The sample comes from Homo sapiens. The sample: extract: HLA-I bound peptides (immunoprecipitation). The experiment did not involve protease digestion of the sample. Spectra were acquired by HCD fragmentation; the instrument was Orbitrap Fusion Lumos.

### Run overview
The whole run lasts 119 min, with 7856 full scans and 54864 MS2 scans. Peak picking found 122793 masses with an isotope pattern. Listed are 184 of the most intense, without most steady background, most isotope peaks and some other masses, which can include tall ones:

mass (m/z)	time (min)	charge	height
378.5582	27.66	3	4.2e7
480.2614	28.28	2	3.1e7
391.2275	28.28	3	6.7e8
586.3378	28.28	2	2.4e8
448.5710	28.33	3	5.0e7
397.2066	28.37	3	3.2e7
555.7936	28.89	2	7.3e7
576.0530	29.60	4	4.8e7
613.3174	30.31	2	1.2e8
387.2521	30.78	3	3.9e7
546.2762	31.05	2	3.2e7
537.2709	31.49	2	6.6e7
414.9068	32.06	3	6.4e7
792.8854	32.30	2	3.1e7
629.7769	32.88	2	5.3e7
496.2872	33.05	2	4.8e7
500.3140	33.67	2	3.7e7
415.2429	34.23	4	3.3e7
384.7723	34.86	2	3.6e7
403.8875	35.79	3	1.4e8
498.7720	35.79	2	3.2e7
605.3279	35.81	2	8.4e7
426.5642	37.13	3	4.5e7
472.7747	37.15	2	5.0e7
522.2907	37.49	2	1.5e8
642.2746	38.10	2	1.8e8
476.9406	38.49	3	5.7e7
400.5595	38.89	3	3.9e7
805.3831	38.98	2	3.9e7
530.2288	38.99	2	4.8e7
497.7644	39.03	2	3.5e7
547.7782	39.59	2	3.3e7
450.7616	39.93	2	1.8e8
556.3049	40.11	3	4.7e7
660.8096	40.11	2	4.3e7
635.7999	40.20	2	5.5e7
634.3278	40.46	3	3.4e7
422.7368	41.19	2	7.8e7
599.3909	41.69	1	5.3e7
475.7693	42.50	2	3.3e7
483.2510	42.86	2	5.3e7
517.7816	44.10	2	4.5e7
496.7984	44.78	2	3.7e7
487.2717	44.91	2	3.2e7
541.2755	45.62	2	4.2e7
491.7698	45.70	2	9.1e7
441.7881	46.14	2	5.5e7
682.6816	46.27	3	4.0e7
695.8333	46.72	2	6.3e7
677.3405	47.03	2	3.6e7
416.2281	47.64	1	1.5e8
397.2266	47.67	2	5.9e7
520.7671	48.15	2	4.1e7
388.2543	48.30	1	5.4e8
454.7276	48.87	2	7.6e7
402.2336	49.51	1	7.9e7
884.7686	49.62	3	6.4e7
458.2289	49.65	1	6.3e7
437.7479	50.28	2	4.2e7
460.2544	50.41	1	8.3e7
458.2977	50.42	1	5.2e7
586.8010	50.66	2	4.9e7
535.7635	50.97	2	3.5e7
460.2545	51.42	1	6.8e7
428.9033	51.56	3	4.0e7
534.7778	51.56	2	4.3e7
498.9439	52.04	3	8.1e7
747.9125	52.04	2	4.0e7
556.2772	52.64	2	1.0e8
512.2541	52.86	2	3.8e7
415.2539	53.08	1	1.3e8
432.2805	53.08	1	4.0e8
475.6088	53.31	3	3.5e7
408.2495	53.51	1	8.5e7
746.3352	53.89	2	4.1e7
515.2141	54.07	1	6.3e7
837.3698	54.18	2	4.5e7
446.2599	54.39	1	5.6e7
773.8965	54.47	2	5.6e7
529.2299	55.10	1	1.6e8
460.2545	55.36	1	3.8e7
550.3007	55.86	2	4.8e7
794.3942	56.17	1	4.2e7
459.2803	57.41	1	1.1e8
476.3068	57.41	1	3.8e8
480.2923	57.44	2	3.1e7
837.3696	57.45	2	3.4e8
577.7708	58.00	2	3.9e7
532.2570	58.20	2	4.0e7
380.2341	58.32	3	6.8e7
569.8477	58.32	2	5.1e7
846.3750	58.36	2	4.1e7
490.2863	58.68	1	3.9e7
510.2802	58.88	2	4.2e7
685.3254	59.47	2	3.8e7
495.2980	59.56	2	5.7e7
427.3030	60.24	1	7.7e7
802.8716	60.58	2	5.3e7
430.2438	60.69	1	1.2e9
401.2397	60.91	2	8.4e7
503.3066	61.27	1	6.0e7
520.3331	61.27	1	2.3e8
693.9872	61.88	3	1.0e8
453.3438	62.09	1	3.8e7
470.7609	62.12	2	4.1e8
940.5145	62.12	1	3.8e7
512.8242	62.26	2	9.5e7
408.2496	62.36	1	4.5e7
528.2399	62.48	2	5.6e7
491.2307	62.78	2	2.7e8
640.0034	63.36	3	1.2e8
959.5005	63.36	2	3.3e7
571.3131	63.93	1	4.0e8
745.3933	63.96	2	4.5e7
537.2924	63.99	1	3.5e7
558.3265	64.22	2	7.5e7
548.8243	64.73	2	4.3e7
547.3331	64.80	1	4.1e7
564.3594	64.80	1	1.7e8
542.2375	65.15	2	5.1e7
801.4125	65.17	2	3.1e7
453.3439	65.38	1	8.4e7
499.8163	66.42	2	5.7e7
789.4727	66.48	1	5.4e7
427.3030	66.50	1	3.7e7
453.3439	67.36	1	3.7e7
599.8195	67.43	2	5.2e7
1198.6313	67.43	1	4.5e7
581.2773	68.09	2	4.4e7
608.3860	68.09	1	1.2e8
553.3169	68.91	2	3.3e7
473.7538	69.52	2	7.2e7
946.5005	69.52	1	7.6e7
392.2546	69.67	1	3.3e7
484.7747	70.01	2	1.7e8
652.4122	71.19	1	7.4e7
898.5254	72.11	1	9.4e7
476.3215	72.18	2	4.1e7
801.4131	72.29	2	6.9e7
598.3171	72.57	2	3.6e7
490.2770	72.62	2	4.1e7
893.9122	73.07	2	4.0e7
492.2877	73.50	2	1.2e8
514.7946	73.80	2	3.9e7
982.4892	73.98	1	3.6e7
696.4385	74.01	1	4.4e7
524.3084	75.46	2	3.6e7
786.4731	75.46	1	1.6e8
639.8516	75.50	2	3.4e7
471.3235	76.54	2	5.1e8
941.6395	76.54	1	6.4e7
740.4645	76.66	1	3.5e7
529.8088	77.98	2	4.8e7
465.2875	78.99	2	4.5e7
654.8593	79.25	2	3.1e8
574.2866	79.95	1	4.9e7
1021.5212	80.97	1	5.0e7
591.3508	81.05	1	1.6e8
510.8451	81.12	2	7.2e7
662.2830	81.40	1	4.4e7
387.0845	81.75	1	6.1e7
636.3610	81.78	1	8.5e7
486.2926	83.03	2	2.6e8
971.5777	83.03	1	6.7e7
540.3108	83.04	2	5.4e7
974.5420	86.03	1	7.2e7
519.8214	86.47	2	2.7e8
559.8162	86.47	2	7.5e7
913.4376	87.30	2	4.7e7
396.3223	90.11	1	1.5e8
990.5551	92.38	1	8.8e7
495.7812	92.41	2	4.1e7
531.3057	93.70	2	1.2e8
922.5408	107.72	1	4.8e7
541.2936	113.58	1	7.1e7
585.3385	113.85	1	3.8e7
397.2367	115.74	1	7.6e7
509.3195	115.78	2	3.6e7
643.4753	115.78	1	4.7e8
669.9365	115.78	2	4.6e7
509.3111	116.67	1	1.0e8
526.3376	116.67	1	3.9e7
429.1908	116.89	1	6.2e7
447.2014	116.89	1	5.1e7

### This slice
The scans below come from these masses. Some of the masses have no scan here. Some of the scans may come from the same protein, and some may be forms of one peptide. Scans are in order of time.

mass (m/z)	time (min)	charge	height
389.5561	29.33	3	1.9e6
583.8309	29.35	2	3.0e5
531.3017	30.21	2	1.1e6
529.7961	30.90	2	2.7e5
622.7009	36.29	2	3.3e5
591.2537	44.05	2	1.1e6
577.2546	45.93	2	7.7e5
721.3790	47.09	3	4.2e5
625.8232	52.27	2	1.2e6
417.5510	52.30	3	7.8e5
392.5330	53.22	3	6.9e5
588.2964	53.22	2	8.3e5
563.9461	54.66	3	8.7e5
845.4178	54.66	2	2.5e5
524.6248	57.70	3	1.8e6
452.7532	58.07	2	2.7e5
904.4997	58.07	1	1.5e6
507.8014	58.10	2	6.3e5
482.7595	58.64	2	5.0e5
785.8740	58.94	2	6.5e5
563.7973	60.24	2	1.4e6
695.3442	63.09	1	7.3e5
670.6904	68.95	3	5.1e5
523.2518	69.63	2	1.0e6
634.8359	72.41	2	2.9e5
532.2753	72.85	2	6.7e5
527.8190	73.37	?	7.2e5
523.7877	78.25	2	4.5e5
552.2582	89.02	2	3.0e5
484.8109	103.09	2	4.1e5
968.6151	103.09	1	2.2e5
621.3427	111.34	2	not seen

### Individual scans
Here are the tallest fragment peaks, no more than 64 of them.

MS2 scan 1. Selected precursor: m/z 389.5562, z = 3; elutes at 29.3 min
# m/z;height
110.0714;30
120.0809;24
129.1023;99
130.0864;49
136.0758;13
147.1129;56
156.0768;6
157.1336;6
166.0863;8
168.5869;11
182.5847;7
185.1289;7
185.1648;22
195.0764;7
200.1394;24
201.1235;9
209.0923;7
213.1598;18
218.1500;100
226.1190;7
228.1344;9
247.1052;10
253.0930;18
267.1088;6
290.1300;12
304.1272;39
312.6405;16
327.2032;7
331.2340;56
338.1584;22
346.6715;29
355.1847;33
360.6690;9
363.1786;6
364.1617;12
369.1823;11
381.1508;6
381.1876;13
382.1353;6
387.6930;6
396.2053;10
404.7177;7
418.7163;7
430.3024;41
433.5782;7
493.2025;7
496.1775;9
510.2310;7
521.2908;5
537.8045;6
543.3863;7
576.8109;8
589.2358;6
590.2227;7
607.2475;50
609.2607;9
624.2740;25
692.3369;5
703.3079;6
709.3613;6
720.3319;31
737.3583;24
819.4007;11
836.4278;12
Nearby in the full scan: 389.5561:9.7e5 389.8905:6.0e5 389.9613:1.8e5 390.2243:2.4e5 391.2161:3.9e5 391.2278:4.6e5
Labelled peaks:
y1	147.1129
y2	218.1500
y3	331.2340
y4	430.3024
y5	543.3863
b3	381.1876
b4	510.2310
b5	624.2740
b5++	312.6405
b6	737.3583
b6++	369.1823
b7	836.4278
b7++	418.7163
y1-H2O	129.1023
y1-NH3	130.0864
y2-H2O	200.1394
y2-NH3	201.1235
b2-H2O	226.1190
b3-H2O	363.1786
b3-NH3	364.1617
b3-NH3++	182.5847
b4-NH3	493.2025
b4-NH3++	247.1052
b5-NH3	607.2475
b5-NH3++	304.1272
b6-NH3	720.3319
b6-NH3++	360.6690
b7-NH3	819.4007
a6	709.3613
internal IA-CO	157.1336
internal IA	185.1289
internal IV-CO	185.1648
internal IV	213.1598
internal NI	228.1344
internal DH	253.0930
internal HE	267.1088
internal NIV	327.2032
internal HEN	381.1508
internal DHE	382.1353
internal DHEN	496.1775
imm(H)	110.0714
Proposed peptide: KDHENIVIAK (confidence 99%)
Source protein: Protein disulfide-isomerase (P4HB, P07237)

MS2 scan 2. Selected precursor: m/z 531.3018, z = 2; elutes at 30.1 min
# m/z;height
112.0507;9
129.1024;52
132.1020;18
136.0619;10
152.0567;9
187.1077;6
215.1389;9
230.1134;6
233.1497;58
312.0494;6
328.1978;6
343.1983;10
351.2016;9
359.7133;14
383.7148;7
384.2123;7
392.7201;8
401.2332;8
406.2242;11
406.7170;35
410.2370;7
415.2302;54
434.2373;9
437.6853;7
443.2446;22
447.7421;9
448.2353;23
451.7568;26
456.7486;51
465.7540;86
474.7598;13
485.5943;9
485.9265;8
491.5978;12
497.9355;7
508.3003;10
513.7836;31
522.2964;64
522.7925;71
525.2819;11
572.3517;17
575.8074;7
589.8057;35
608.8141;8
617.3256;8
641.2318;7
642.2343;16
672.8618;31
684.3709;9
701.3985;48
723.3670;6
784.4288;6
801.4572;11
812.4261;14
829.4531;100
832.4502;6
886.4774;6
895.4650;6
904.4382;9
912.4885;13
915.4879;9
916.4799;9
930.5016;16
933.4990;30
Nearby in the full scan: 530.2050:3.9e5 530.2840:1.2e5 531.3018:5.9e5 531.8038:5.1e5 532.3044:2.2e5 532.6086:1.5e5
Labelled peaks:
y1	132.1020
y2	233.1497
y7	832.4502
y8	933.4990
b5	572.3517
b6	701.3985
b6++	351.2016
b7	829.4531
b7++	415.2302
b8	930.5016
b8++	465.7540
y2-H2O	215.1389
y3-H2O	343.1983
y8-H2O	915.4879
y8-NH3	916.4799
b6-NH3	684.3709
b7-NH3	812.4261
b7-H2O++	406.2242
b7-NH3++	406.7170
b8-H2O	912.4885
b8-H2O++	456.7486
a7	801.4572
parent-H2O++	522.2964
parent-NH3++	522.7925
internal SV	187.1077
internal QT	230.1134
Proposed peptide: KTRSVEQTL (confidence 99%)
Source protein: Alpha-catulin (CTNNAL1, Q9UBT7)

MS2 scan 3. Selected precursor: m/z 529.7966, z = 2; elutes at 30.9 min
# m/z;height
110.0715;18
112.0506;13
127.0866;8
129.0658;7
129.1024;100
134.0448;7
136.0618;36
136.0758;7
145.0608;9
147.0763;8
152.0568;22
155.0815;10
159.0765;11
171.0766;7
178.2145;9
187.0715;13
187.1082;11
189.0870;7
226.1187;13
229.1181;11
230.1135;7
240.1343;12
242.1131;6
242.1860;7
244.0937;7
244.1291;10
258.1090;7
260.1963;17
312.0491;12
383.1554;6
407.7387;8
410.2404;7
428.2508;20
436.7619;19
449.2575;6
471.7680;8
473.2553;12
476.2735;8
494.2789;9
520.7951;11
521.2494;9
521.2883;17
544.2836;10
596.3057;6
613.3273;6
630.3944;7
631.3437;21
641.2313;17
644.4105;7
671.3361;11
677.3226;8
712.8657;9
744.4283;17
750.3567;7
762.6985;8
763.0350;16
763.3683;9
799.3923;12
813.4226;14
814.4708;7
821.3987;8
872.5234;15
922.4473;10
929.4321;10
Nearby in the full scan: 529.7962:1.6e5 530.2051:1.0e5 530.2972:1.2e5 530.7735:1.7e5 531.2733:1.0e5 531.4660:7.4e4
Labelled peaks:
y2	260.1963
y5	631.3437
y6	744.4283
y7	872.5234
y7++	436.7619
y8++	494.2789
b2	187.0715
b4	428.2508
b6	671.3361
b7	799.3923
y2-H2O	242.1860
y5-H2O	613.3273
b4-H2O	410.2404
a2	159.0765
parent-H2O++	520.7951
parent-NH3++	521.2883
Proposed peptide: ADKLNEQKL (confidence 90%); alternatively ADKIAADNKL (confidence 10%)
Source protein: ATP synthase peripheral stalk subunit b, mitochondrial (ATP5PB, P24539)

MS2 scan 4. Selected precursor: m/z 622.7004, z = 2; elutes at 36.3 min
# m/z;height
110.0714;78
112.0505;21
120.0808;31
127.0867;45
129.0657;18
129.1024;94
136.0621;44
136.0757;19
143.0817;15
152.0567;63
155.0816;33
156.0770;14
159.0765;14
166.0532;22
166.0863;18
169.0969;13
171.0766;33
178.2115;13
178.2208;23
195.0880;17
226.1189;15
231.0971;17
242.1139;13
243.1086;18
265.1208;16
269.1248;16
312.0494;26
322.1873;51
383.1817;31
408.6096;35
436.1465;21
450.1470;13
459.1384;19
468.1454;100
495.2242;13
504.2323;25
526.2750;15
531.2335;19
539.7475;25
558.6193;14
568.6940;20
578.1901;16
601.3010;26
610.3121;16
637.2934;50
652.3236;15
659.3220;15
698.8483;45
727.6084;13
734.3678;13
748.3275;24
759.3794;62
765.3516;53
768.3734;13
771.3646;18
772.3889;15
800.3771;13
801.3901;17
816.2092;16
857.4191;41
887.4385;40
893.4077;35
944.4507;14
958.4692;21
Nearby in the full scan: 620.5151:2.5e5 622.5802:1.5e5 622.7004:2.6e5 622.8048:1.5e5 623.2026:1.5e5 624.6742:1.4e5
Labelled peaks: -
Proposed peptide: none found

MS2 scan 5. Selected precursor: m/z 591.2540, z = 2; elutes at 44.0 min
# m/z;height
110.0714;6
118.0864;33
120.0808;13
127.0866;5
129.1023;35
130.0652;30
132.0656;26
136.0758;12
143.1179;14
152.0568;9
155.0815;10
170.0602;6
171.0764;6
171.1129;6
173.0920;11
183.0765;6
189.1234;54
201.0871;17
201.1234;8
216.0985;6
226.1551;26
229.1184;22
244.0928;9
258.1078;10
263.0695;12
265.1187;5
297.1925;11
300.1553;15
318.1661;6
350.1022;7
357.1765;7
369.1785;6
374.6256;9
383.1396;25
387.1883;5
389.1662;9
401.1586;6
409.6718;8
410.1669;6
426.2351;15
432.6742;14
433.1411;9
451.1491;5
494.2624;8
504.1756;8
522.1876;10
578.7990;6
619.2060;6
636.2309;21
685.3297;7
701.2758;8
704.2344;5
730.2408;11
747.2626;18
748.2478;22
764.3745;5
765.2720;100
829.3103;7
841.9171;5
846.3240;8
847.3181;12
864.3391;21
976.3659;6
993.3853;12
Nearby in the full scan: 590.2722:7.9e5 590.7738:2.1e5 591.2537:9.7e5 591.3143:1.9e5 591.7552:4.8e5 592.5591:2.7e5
Labelled peaks:
y1	118.0864
y2	189.1234
y3	318.1661
b2	263.0695
b3	350.1022
b4	451.1491
b5	522.1876
b6	636.2309
b7	765.2720
b8	864.3391
b9	993.3853
y2-H2O	171.1129
y3-H2O	300.1553
b4-H2O	433.1411
b5-H2O	504.1756
b6-NH3	619.2060
b7-CH4SO	701.2758
b7-H2O	747.2626
b7-NH3	748.2478
b8-H2O	846.3240
b8-NH3	847.3181
b9-NH3	976.3659
internal TA-H2O	155.0815
internal TA	173.0920
internal EA-H2O	183.0765
internal EA	201.0871
internal EV-CO	201.1234
internal NE-CO	216.0985
internal EV	229.1184
internal NE	244.0928
Proposed peptide: M(ox)DSTANEVEAV (confidence 99%)
Source protein: Protein disulfide-isomerase (P4HB, P07237)

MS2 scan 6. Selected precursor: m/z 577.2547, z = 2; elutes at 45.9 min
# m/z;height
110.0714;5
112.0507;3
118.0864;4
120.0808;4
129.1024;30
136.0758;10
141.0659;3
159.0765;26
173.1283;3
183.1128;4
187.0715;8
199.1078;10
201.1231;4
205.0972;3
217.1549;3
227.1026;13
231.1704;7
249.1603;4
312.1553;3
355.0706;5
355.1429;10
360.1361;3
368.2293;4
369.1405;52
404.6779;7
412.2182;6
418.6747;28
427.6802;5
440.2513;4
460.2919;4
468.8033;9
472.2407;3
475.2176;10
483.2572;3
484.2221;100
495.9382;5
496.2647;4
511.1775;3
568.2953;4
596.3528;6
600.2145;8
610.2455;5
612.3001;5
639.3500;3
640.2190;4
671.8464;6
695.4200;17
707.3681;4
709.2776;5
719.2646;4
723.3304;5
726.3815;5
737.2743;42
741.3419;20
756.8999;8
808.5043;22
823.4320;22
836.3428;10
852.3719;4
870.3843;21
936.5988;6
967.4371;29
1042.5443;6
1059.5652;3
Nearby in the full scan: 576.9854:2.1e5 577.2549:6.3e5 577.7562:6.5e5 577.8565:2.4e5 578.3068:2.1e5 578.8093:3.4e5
Labelled peaks:
y2	231.1704
y3	368.2293
y4	483.2572
y5	612.3001
y6	741.3419
y7	870.3843
y8	967.4371
y8++	484.2221
b2	187.0715
y6-H2O	723.3304
y7-H2O	852.3719
y8-H2O++	475.2176
a2	159.0765
internal EEDH	511.1775
internal PEEED	600.2145
internal PEEEDH	737.2743
imm(H)	110.0714
Proposed peptide: DAPEEEDHVL (confidence 99%)
Source protein: Protein disulfide-isomerase (P4HB, P07237)

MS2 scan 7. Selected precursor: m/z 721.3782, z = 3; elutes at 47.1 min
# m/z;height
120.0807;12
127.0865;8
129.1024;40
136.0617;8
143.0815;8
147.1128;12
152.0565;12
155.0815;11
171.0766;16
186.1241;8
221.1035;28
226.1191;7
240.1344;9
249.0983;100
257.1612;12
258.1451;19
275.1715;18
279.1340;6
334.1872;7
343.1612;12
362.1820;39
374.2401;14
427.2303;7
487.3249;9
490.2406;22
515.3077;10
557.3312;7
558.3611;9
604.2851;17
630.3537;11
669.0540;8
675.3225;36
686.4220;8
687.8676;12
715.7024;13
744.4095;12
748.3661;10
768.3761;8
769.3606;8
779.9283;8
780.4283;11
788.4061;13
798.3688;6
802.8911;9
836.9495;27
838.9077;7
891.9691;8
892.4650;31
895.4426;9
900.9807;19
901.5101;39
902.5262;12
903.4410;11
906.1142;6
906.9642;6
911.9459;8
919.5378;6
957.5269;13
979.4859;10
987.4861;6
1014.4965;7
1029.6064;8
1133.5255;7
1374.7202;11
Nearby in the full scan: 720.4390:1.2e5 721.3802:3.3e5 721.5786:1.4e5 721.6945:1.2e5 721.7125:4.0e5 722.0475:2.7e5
Labelled peaks:
y1	147.1128
y2	275.1715
y3	374.2401
y4	487.3249
y5	558.3611
y6	686.4220
y8	901.5101
y9	1029.6064
y9++	515.3077
y11++	630.3537
y12	1374.7202
y12++	687.8676
y13++	744.4095
y14++	779.9283
y15++	836.9495
y16++	900.9807
y17++	957.5269
b2	249.0983
b3	362.1820
b4	490.2406
b5	604.2851
b6	675.3225
b7	788.4061
b8	903.4410
b10	1133.5255
b14++	802.8911
y1-H2O	129.1024
y2-H2O	257.1612
y2-NH3	258.1451
y16-H2O++	891.9691
y16-NH3++	892.4650
a2	221.1035
a3	334.1872
parent-NH3+++	715.7024
internal IQNA	427.2303
y14++ 13C	780.4283
Proposed peptide: (pyro)-QHIQNAIDTEKSQQALVQK (confidence 99%)
Source protein: ATP synthase peripheral stalk subunit b, mitochondrial (ATP5PB, P24539)

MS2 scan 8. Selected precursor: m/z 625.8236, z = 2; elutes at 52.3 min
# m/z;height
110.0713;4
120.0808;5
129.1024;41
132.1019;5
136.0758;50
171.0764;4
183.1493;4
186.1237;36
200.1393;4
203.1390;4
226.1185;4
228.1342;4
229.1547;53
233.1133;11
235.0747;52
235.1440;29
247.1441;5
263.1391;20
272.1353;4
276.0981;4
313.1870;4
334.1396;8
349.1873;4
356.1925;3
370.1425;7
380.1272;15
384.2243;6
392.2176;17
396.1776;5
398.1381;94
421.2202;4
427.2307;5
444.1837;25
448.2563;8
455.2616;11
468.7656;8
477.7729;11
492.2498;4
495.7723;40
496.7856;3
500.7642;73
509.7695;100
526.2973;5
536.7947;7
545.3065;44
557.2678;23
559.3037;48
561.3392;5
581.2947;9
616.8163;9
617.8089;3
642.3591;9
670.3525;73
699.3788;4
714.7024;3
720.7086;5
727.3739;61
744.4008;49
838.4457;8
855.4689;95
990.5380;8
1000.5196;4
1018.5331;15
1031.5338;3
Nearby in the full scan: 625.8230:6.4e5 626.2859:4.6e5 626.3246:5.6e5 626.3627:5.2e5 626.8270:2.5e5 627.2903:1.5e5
Labelled peaks:
y2	233.1133
y3	396.1776
y5	581.2947
b2	272.1353
b4	444.1837
b5	557.2678
b6	670.3525
b7	727.3739
b8	855.4689
b9	1018.5331
b9++	509.7695
b10++	559.3037
b8-NH3	838.4457
b9-H2O	1000.5196
b9-H2O++	500.7642
a6	642.3591
a7	699.3788
a9	990.5380
parent-H2O++	616.8163
internal GK	186.1237
internal YV-CO	235.1440
internal YV	263.1391
internal GKY	349.1873
internal GKYV	448.2563
imm(Y)	136.0758
Proposed peptide: RDGDILGKYVD (confidence 99%)
Source protein: 10 kDa heat shock protein, mitochondrial (HSPE1, P61604)

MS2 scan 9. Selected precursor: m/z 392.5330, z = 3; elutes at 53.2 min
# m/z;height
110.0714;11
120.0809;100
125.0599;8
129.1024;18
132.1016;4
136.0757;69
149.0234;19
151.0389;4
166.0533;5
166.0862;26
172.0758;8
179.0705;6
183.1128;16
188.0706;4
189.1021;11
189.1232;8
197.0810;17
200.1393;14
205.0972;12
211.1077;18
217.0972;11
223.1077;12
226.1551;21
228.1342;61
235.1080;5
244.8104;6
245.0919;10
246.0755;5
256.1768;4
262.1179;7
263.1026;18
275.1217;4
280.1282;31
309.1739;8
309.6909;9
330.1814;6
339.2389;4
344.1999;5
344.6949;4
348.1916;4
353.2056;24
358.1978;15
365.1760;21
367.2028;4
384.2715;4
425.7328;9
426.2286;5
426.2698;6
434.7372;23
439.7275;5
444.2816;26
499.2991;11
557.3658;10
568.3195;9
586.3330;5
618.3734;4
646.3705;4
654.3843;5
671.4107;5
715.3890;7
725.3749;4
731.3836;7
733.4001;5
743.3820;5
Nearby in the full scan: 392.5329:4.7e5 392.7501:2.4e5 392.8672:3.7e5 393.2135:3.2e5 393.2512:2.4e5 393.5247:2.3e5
Labelled peaks:
y1	166.0862
y2	280.1282
b2	256.1768
b3	384.2715
b4	499.2991
b5	646.3705
b6	733.4001
b6++	367.2028
y2-H2O	262.1179
y2-NH3	263.1026
b2-NH3++	120.0809
b6-H2O	715.3890
b6-H2O++	358.1978
b7-H2O++	439.7275
a5	618.3734
imm(Y)	136.0757
Proposed peptide: RVKDFSYNF (confidence 99%)
Source protein: Toll-like receptor 4 (TLR4, O00206)

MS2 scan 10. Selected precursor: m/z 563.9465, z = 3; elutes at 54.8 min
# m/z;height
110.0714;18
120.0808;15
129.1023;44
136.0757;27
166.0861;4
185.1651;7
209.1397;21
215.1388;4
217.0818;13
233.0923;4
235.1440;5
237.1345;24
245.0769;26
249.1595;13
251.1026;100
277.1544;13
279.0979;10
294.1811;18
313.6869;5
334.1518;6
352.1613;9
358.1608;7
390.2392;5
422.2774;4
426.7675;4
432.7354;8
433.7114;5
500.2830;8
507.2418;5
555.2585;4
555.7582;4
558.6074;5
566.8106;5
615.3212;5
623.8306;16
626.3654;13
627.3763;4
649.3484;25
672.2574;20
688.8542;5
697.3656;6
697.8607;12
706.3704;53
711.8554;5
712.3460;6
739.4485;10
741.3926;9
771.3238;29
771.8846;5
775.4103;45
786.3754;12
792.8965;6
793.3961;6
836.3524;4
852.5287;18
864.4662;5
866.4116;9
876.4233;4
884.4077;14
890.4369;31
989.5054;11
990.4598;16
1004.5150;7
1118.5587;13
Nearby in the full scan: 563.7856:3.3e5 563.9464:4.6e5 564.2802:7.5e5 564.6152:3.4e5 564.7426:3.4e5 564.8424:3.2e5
Labelled peaks:
y1	166.0861
y2	294.1811
y3	422.2774
y5	626.3654
y5++	313.6869
y6	741.3926
y11++	649.3484
y12++	706.3704
b2	279.0979
b7	836.3524
y2-NH3	277.1544
y12-H2O++	697.3656
y12-NH3++	697.8607
a2	251.1026
internal ERTL	500.2830
imm(F)	120.0808
imm(Y)	136.0757
Proposed peptide: DYNGERTLDGFKKF (confidence 99%)
Source protein: Protein disulfide-isomerase (P4HB, P07237)

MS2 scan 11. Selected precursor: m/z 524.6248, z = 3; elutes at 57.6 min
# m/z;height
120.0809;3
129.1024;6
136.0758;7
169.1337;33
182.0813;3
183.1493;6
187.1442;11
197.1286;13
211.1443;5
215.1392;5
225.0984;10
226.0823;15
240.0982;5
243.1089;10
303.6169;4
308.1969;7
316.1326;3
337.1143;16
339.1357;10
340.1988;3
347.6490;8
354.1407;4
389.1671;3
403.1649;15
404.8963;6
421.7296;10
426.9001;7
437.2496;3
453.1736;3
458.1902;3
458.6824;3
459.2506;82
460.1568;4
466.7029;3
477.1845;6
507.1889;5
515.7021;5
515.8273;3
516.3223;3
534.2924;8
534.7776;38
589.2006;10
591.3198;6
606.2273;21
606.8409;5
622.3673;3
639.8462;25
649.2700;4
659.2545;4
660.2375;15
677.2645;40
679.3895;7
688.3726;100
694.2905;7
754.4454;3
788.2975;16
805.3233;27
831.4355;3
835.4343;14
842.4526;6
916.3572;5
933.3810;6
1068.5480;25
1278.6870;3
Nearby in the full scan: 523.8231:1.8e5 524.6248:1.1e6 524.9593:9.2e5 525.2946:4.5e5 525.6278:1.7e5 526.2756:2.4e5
Labelled peaks:
y1	182.0813
y3	437.2496
y5	622.3673
y6	679.3895
y6++	340.1988
y7	842.4526
y7++	421.7296
y9	1068.5480
y9++	534.7776
y10++	591.3198
y11	1278.6870
y11++	639.8462
y11+++	426.9001
y12++	688.3726
y12+++	459.2506
b2	197.1286
a2	169.1337
internal PPL	308.1969
internal PPLPE	534.2924
imm(Y)	136.0758
Proposed peptide: PVPPLPEYGGKVRY (confidence 99%)
Source protein: ATP synthase peripheral stalk subunit b, mitochondrial (ATP5PB, P24539)

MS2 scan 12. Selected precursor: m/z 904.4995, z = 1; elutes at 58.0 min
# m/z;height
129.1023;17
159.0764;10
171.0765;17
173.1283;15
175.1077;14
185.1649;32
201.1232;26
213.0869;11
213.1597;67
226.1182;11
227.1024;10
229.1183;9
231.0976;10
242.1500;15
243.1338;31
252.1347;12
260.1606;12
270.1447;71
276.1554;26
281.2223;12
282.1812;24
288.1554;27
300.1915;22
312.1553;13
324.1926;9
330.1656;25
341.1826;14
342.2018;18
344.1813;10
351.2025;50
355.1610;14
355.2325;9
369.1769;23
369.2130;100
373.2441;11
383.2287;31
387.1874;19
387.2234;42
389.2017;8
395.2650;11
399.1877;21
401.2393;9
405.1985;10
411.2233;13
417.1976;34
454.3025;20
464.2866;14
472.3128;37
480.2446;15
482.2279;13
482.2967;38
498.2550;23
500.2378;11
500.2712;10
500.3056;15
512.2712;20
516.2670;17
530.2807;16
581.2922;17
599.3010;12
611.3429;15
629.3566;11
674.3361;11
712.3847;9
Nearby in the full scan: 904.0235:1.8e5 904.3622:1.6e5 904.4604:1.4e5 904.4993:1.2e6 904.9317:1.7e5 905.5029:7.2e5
Labelled peaks:
y2	175.1077
y3	276.1554
y4	405.1985
b2	213.1597
b3	300.1915
b4	387.2234
b5	500.3056
b6	629.3566
y4-H2O	387.1874
y5-H2O	500.2712
y7-H2O	674.3361
b4-H2O	369.2130
b5-H2O	482.2967
b6-H2O	611.3429
b7-H2O	712.3847
a2	185.1649
a5	472.3128
internal LSS-H2O	270.1447
internal LSS	288.1554
internal SIE-H2O	312.1553
internal SIE	330.1656
internal IET	344.1813
internal LSSI	401.2393
internal SSIE	417.1976
Proposed peptide: VLSSIETGV (confidence 99%)
Source protein: Tight junction protein 1 (TJP1, Q07157)

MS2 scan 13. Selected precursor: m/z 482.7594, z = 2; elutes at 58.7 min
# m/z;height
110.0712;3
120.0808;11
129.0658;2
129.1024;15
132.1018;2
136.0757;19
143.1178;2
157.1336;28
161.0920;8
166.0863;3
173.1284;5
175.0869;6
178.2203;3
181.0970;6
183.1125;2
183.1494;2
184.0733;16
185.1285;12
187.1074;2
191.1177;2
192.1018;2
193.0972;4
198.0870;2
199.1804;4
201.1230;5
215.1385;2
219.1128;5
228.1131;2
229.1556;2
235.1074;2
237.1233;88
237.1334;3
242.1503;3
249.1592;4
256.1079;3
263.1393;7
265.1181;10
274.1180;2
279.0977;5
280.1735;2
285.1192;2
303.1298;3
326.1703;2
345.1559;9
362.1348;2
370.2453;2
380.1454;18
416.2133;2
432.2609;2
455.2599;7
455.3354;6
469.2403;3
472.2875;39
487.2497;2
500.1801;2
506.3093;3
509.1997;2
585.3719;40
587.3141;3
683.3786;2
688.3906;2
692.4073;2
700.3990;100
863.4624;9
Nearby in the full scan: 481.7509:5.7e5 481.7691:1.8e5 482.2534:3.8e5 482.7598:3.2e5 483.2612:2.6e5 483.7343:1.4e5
Labelled peaks:
y1	132.1018
y4	472.2875
y5	585.3719
y6	700.3990
y7	863.4624
b2	265.1181
b3	380.1454
y2-H2O	201.1230
y4-NH3	455.2599
y6-NH3	683.3786
b3-H2O	362.1348
a2	237.1233
internal YD	279.0977
internal DLP	326.1703
imm(Y)	136.0757
Proposed peptide: TYDLPRSL (confidence 99%)
Source protein: GRB2-associated-binding protein 2 (GAB2, Q9UQC2)

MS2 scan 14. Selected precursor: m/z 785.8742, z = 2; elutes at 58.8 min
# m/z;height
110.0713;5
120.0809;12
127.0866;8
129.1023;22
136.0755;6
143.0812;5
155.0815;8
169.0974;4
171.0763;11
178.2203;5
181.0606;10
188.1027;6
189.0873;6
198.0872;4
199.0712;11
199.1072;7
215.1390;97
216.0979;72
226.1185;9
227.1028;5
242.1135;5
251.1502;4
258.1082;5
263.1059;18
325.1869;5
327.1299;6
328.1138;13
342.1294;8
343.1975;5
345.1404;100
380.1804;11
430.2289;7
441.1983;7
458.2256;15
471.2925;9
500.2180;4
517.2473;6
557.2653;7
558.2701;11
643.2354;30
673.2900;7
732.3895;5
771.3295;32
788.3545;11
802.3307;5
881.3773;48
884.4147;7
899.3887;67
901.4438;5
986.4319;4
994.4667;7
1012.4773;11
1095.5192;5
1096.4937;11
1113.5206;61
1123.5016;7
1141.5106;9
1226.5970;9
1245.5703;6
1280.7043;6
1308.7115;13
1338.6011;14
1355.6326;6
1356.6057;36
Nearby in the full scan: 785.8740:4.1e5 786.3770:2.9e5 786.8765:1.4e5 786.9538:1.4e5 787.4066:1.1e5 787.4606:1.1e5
Labelled peaks:
y2	215.1390
y3	343.1975
y4	471.2925
y9	1113.5206
y9++	557.2653
y10	1226.5970
b2	216.0979
b3	345.1404
b4	458.2256
b11	1356.6057
y3-H2O	325.1869
y9-H2O	1095.5192
y9-NH3	1096.4937
b2-H2O	198.0872
b2-NH3	199.0712
b3-H2O	327.1299
b3-NH3	328.1138
b4-NH3	441.1983
b11-H2O	1338.6011
a2	188.1027
a4	430.2289
internal PE-CO	199.1072
internal QP	226.1185
internal PE	227.1028
internal QE	258.1082
internal PED	342.1294
internal WDKQ	558.2701
internal PEDWD	643.2354
internal PEDWDK	771.3295
Proposed peptide: SQELPEDWDKQPV (confidence 99%)
Source protein: Protein disulfide-isomerase (P4HB, P07237)

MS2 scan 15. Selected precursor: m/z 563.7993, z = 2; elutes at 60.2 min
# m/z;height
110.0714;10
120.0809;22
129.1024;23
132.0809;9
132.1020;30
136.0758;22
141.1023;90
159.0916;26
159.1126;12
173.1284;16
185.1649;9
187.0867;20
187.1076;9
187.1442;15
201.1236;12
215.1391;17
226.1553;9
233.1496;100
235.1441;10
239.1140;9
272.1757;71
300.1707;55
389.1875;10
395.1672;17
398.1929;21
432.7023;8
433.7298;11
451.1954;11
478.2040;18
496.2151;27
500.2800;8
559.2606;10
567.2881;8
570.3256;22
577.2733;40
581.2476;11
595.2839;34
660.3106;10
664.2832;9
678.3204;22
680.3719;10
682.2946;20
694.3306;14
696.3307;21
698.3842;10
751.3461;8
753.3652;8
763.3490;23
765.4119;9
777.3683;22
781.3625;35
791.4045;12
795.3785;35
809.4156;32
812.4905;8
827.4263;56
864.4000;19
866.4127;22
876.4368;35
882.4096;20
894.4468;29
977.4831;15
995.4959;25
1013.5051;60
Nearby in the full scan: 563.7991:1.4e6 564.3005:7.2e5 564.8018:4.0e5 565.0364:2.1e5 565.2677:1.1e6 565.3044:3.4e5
Labelled peaks:
y1	132.1020
y2	233.1496
y5	570.3256
y6	698.3842
y7	827.4263
y8	1013.5051
b2	300.1707
b5	694.3306
b6	795.3785
b6++	398.1929
b7	894.4468
b8	995.4959
y2-H2O	215.1391
y6-H2O	680.3719
y7-H2O	809.4156
b6-H2O	777.3683
b6-H2O++	389.1875
b7-H2O	876.4368
b8-H2O	977.4831
a2	272.1757
internal TV-CO	173.1284
internal TV	201.1236
internal HT	239.1140
internal EQH	395.1672
internal EQHT	496.2151
internal WEQH	581.2476
imm(H)	110.0714
imm(W)	159.0916
Proposed peptide: IWEQHTVTL (confidence 99%)
Source protein: Tight junction protein 1 (TJP1, Q07157)

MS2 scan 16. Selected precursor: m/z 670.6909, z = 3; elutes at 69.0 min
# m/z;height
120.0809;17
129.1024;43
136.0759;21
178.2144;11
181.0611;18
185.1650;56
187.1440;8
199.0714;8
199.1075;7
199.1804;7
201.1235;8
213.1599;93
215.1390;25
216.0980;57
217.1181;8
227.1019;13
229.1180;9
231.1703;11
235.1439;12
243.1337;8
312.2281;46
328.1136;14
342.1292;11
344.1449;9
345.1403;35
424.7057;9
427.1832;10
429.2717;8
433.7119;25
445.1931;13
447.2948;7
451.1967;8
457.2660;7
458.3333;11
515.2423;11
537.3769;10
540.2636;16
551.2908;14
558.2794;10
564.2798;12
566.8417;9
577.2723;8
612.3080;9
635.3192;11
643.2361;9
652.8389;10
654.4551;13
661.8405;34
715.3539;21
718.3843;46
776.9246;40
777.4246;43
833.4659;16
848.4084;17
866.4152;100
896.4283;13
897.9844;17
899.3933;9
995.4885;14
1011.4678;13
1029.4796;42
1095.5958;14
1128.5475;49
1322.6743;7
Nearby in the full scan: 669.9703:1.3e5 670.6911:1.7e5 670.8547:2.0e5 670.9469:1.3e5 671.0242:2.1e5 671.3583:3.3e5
Relative to scan 14, this peptide measures about 439.32 Da heavier. Recurring here: scan 14's b2 and b3. Shifted by that mass, divided by the ion's charge: that scan's y2 to 654.4551 (y6 here), y9++ to 776.9246 (y13++ here).
Labelled peaks:
y2	231.1703
y4	458.3333
y6	654.4551
y13++	776.9246
y14++	833.4659
y15++	897.9844
b2	216.0980
b3	345.1403
y2-H2O	213.1599
y3-H2O	312.2281
y8-NH3++	447.2948
b2-NH3	199.0714
b3-NH3	328.1136
y13++ 13C	777.4246
Proposed peptide: SQELPEDWDKQPVKVLV (confidence 90%)
Source protein: Protein disulfide-isomerase (P4HB, P07237)

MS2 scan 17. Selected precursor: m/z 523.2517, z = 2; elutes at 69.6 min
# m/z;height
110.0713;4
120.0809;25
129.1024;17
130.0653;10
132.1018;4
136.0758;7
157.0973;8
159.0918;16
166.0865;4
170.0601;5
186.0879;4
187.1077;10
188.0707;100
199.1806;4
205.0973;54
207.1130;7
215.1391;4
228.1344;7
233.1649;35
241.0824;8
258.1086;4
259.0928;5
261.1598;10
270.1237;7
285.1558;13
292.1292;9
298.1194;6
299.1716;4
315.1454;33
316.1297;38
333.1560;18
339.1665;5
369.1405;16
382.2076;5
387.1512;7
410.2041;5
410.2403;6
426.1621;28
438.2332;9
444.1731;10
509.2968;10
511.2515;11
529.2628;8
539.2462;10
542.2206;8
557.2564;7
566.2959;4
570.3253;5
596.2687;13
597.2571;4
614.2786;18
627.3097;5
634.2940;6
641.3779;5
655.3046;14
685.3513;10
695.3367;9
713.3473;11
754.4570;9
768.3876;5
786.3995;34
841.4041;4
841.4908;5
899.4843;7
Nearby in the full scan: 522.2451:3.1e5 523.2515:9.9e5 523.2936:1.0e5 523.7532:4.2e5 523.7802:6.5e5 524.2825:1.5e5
Labelled peaks:
y1	205.0973
y2	333.1560
b2	259.0928
b3	387.1512
b4	444.1731
b5	557.2564
b6	614.2786
b7	713.3473
b8	841.4041
y2-H2O	315.1454
y2-NH3	316.1297
b2-H2O	241.0824
b3-H2O	369.1405
b4-H2O	426.1621
b5-H2O	539.2462
b6-H2O	596.2687
b6-NH3	597.2571
b7-H2O	695.3367
a5	529.2628
a7	685.3513
internal GIG	228.1344
internal GVQ	285.1558
internal QGI	299.1716
imm(W)	159.0918
Proposed peptide: EEQGIGVQW (confidence 99%)
Source protein: Phospholipid-transporting ATPase ABCA1 (ABCA1, O95477)

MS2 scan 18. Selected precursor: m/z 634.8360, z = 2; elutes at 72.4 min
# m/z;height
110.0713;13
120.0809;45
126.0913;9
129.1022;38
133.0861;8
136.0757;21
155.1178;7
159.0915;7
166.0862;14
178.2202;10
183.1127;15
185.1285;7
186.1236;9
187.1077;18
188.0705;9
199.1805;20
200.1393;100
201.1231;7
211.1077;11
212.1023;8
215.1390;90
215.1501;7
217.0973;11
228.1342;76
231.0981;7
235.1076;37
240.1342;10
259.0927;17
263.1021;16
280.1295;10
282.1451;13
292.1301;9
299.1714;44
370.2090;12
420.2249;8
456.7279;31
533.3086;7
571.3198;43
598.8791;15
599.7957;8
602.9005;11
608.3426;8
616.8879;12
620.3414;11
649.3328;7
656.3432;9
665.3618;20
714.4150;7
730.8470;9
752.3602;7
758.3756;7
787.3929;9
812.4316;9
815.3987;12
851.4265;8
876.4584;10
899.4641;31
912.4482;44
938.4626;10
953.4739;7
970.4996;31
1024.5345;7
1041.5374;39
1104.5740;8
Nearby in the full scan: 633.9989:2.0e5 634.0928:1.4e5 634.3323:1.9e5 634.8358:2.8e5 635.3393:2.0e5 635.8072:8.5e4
Labelled peaks:
y1	166.0862
y2	280.1295
y5	608.3426
y6	665.3618
y7	812.4316
y8	899.4641
y9	970.4996
y10	1041.5374
b2	228.1342
b3	299.1714
b4	370.2090
b9	876.4584
y2-NH3	263.1021
y9-NH3	953.4739
b2-NH3	211.1077
b3-NH3	282.1451
a2	200.1393
internal SI-H2O	183.1127
internal LA	185.1285
internal GK	186.1236
internal SI	201.1231
internal SF-H2O	217.0973
internal SF	235.1076
internal SFG	292.1301
internal SFGK	420.2249
imm(F)	120.0809
Proposed peptide: NLAASFGKSINF (confidence 99%)
Source protein: Dihydrolipoyl dehydrogenase, mitochondrial (DLD, P09622)

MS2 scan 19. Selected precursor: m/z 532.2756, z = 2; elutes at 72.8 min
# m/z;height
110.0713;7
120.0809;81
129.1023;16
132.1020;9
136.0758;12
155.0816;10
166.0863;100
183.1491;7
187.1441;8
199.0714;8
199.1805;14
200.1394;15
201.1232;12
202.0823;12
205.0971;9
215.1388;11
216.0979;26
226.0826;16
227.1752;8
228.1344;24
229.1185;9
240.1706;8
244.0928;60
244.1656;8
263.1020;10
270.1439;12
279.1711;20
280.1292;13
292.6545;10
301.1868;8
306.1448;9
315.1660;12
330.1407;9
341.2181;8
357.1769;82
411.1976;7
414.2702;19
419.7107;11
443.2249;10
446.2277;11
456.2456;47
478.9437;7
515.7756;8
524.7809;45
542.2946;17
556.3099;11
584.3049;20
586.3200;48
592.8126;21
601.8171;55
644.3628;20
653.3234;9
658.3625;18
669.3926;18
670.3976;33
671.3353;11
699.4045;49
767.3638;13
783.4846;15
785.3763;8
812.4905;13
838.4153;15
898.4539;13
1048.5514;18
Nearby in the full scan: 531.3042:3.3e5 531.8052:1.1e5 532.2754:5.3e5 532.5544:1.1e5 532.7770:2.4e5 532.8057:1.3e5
Labelled peaks:
y1	166.0863
y2	279.1711
b2	244.0928
b3	357.1769
b4	456.2456
b5	584.3049
b6	671.3353
b7	785.3763
b2-H2O	226.0826
b6-H2O	653.3234
b7-H2O	767.3638
a2	216.0979
a5	556.3099
internal VQS	315.1660
internal QSN	330.1407
internal IVQ	341.2181
internal QSNL	443.2249
imm(F)	120.0809
Proposed peptide: NEIVQSNLF (confidence 99%)
Source protein: Dedicator of cytokinesis protein 2 (DOCK2, Q92608)

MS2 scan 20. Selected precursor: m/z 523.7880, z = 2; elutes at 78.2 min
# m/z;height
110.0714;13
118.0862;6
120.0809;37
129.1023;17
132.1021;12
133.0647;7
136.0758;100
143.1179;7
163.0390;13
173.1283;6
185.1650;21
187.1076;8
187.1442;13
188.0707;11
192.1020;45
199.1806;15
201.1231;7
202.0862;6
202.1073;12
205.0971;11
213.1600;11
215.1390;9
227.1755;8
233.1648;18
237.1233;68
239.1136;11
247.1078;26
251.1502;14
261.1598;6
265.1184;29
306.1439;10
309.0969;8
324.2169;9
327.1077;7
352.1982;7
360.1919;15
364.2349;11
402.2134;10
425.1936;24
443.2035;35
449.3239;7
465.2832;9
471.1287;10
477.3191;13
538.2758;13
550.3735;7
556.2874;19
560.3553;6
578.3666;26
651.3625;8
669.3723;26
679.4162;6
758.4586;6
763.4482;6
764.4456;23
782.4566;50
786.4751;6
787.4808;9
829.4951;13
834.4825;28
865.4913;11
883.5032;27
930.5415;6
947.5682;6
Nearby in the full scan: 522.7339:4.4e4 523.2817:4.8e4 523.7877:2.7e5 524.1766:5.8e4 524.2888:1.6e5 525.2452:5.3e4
Labelled peaks:
y1	205.0971
y2	306.1439
y3	443.2035
y4	556.2874
y5	669.3723
y6	782.4566
y7	883.5032
b2	265.1184
y3-H2O	425.1936
y4-H2O	538.2758
y5-H2O	651.3625
y6-H2O	764.4456
y7-H2O	865.4913
b2-H2O	247.1078
b3-H2O	360.1919
a2	237.1233
internal TL-CO	187.1442
internal LL-CO	199.1806
internal TL	215.1390
internal LL	227.1755
internal HT	239.1136
internal LH	251.1502
internal LHT	352.1982
internal LLH	364.2349
internal LLHT	465.2832
internal LLLH	477.3191
imm(H)	110.0714
imm(Y)	136.0758
Proposed peptide: YTLLLHTW (confidence 99%)
Source protein: Dedicator of cytokinesis protein 2 (DOCK2, Q92608)
Likely co-fragmented peptide: VLASRLFQL, charge 2, m/z 523.82; its peaks: y1 132.1021, b2 213.1600, y6 763.4482, b7 787.4808, y7 834.4825, y8 947.5682

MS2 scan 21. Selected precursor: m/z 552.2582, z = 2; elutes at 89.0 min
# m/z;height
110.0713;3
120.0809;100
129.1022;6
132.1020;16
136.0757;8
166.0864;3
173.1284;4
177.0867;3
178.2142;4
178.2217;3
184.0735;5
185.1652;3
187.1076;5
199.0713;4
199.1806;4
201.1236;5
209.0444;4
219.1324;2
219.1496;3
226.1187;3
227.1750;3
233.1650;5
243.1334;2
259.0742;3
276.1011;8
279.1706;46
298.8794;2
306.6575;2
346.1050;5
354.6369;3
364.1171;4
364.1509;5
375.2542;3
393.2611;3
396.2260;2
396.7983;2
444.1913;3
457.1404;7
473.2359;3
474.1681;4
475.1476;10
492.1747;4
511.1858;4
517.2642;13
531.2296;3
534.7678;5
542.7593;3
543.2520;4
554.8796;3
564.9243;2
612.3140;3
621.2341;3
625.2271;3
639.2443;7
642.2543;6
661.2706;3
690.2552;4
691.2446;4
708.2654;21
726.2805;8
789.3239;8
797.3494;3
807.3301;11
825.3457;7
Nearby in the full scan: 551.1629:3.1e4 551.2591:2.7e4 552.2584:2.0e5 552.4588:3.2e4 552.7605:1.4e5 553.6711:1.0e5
Labelled peaks:
y1	132.1020
y2	279.1706
b2	276.1011
b4	492.1747
b5	639.2443
b6	726.2805
b7	825.3457
b2-NH3	259.0742
b3-NH3	346.1050
b4-H2O	474.1681
b4-NH3	475.1476
b5-H2O	621.2341
b6-H2O	708.2654
b7-H2O	807.3301
a7	797.3494
parent-H2O++	543.2520
internal SV	187.1076
internal M(ox)SE	364.1171
internal SEF	364.1509
internal M(ox)SEF	511.1858
imm(F)	120.0809
Proposed peptide: QM(ox)SEFSVFL (confidence 99%)
Source protein: Toll-like receptor 4 (TLR4, O00206)

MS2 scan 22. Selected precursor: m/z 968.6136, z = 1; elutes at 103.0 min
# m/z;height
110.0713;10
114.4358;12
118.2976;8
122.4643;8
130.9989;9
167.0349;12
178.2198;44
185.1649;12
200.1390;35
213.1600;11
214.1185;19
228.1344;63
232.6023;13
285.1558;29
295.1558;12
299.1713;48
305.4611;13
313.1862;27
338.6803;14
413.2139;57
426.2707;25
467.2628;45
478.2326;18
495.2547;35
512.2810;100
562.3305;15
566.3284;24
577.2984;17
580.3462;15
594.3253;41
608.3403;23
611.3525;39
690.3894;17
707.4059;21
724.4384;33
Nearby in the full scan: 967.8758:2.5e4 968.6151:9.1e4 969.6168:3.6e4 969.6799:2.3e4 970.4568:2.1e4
Labelled peaks:
b2	228.1344
b3	299.1713
b4	413.2139
b5	512.2810
b6	611.3525
b7	724.4384
b5-NH3	495.2547
b6-NH3	594.3253
b7-NH3	707.4059
a2	200.1390
internal VL-CO	185.1649
internal VL	213.1600
internal NV	214.1185
internal ANV	285.1558
internal NVV	313.1862
internal NVVL	426.2707
Proposed peptide: NLANVVLLL (confidence 99%)
Source protein: Pre-mRNA-splicing factor ATP-dependent RNA helicase PRP16 (DHX38, Q92620)

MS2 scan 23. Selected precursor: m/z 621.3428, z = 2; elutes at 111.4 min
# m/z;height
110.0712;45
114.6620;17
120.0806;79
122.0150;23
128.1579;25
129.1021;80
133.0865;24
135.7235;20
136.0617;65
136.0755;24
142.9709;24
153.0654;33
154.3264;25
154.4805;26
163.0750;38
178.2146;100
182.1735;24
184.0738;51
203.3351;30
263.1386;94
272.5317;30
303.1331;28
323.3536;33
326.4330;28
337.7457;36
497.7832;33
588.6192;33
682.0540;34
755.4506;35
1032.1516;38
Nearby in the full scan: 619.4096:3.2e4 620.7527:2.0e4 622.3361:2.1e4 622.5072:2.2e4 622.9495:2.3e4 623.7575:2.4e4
Labelled peaks: -
Proposed peptide: unassigned

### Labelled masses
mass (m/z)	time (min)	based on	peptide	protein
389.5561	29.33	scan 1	KDHENIVIAK	P4HB
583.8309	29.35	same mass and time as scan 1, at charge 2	KDHENIVIAK	P4HB
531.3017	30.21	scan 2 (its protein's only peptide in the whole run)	KTRSVEQTL	CTNNAL1 (rests on one peptide)
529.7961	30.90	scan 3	ADKLNEQKL	ATP5PB
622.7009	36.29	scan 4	no label	-
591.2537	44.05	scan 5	M(ox)DSTANEVEAV	P4HB
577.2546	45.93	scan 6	DAPEEEDHVL	P4HB
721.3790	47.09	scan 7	(pyro)-QHIQNAIDTEKSQQALVQK	ATP5PB
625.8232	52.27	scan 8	RDGDILGKYVD	HSPE1
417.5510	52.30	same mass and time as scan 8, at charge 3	RDGDILGKYVD	HSPE1
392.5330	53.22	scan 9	RVKDFSYNF	TLR4
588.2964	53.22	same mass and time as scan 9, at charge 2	RVKDFSYNF	TLR4
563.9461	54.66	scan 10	DYNGERTLDGFKKF	P4HB
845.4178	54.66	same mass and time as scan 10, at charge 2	DYNGERTLDGFKKF	P4HB
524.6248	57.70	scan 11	PVPPLPEYGGKVRY	ATP5PB
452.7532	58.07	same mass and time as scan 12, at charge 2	VLSSIETGV	TJP1
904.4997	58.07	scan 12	VLSSIETGV	TJP1
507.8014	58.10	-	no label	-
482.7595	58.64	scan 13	TYDLPRSL	GAB2
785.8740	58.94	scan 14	SQELPEDWDKQPV	P4HB
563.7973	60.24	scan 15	IWEQHTVTL	TJP1
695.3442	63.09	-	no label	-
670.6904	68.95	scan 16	SQELPEDWDKQPVKVLV	P4HB
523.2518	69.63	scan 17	EEQGIGVQW	ABCA1
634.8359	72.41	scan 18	NLAASFGKSINF	DLD
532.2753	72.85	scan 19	NEIVQSNLF	DOCK2
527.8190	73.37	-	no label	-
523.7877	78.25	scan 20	YTLLLHTW	DOCK2
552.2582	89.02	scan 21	QM(ox)SEFSVFL	TLR4
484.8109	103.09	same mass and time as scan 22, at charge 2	NLANVVLLL	DHX38
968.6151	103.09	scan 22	NLANVVLLL	DHX38
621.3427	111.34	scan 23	no label	-

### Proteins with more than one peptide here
- Scans 1, 5, 6, 10, 14 and 16: 6 peptides of Protein disulfide-isomerase (P4HB, P07237). These scans cover residues 18-27, 357-373, 415-435 and 456-469 of its 508 residues.
- Scans 3, 7 and 11: 3 peptides of ATP synthase peripheral stalk subunit b, mitochondrial (ATP5PB, P24539). These scans cover residues 43-56, 124-132 and 144-162 of its 256 residues.
- Scans 9 and 21: 2 peptides of Toll-like receptor 4 (TLR4, O00206). These scans cover residues 322-330 and 436-444 of its 839 residues.
- Scans 12 and 15: 2 peptides of Tight junction protein 1 (TJP1, Q07157). These scans cover residues 18-26 and 1646-1654 of its 1748 residues.
- Scans 19 and 20: 2 peptides of Dedicator of cytokinesis protein 2 (DOCK2, Q92608). These scans cover residues 840-848 and 1242-1249 of its 1830 residues.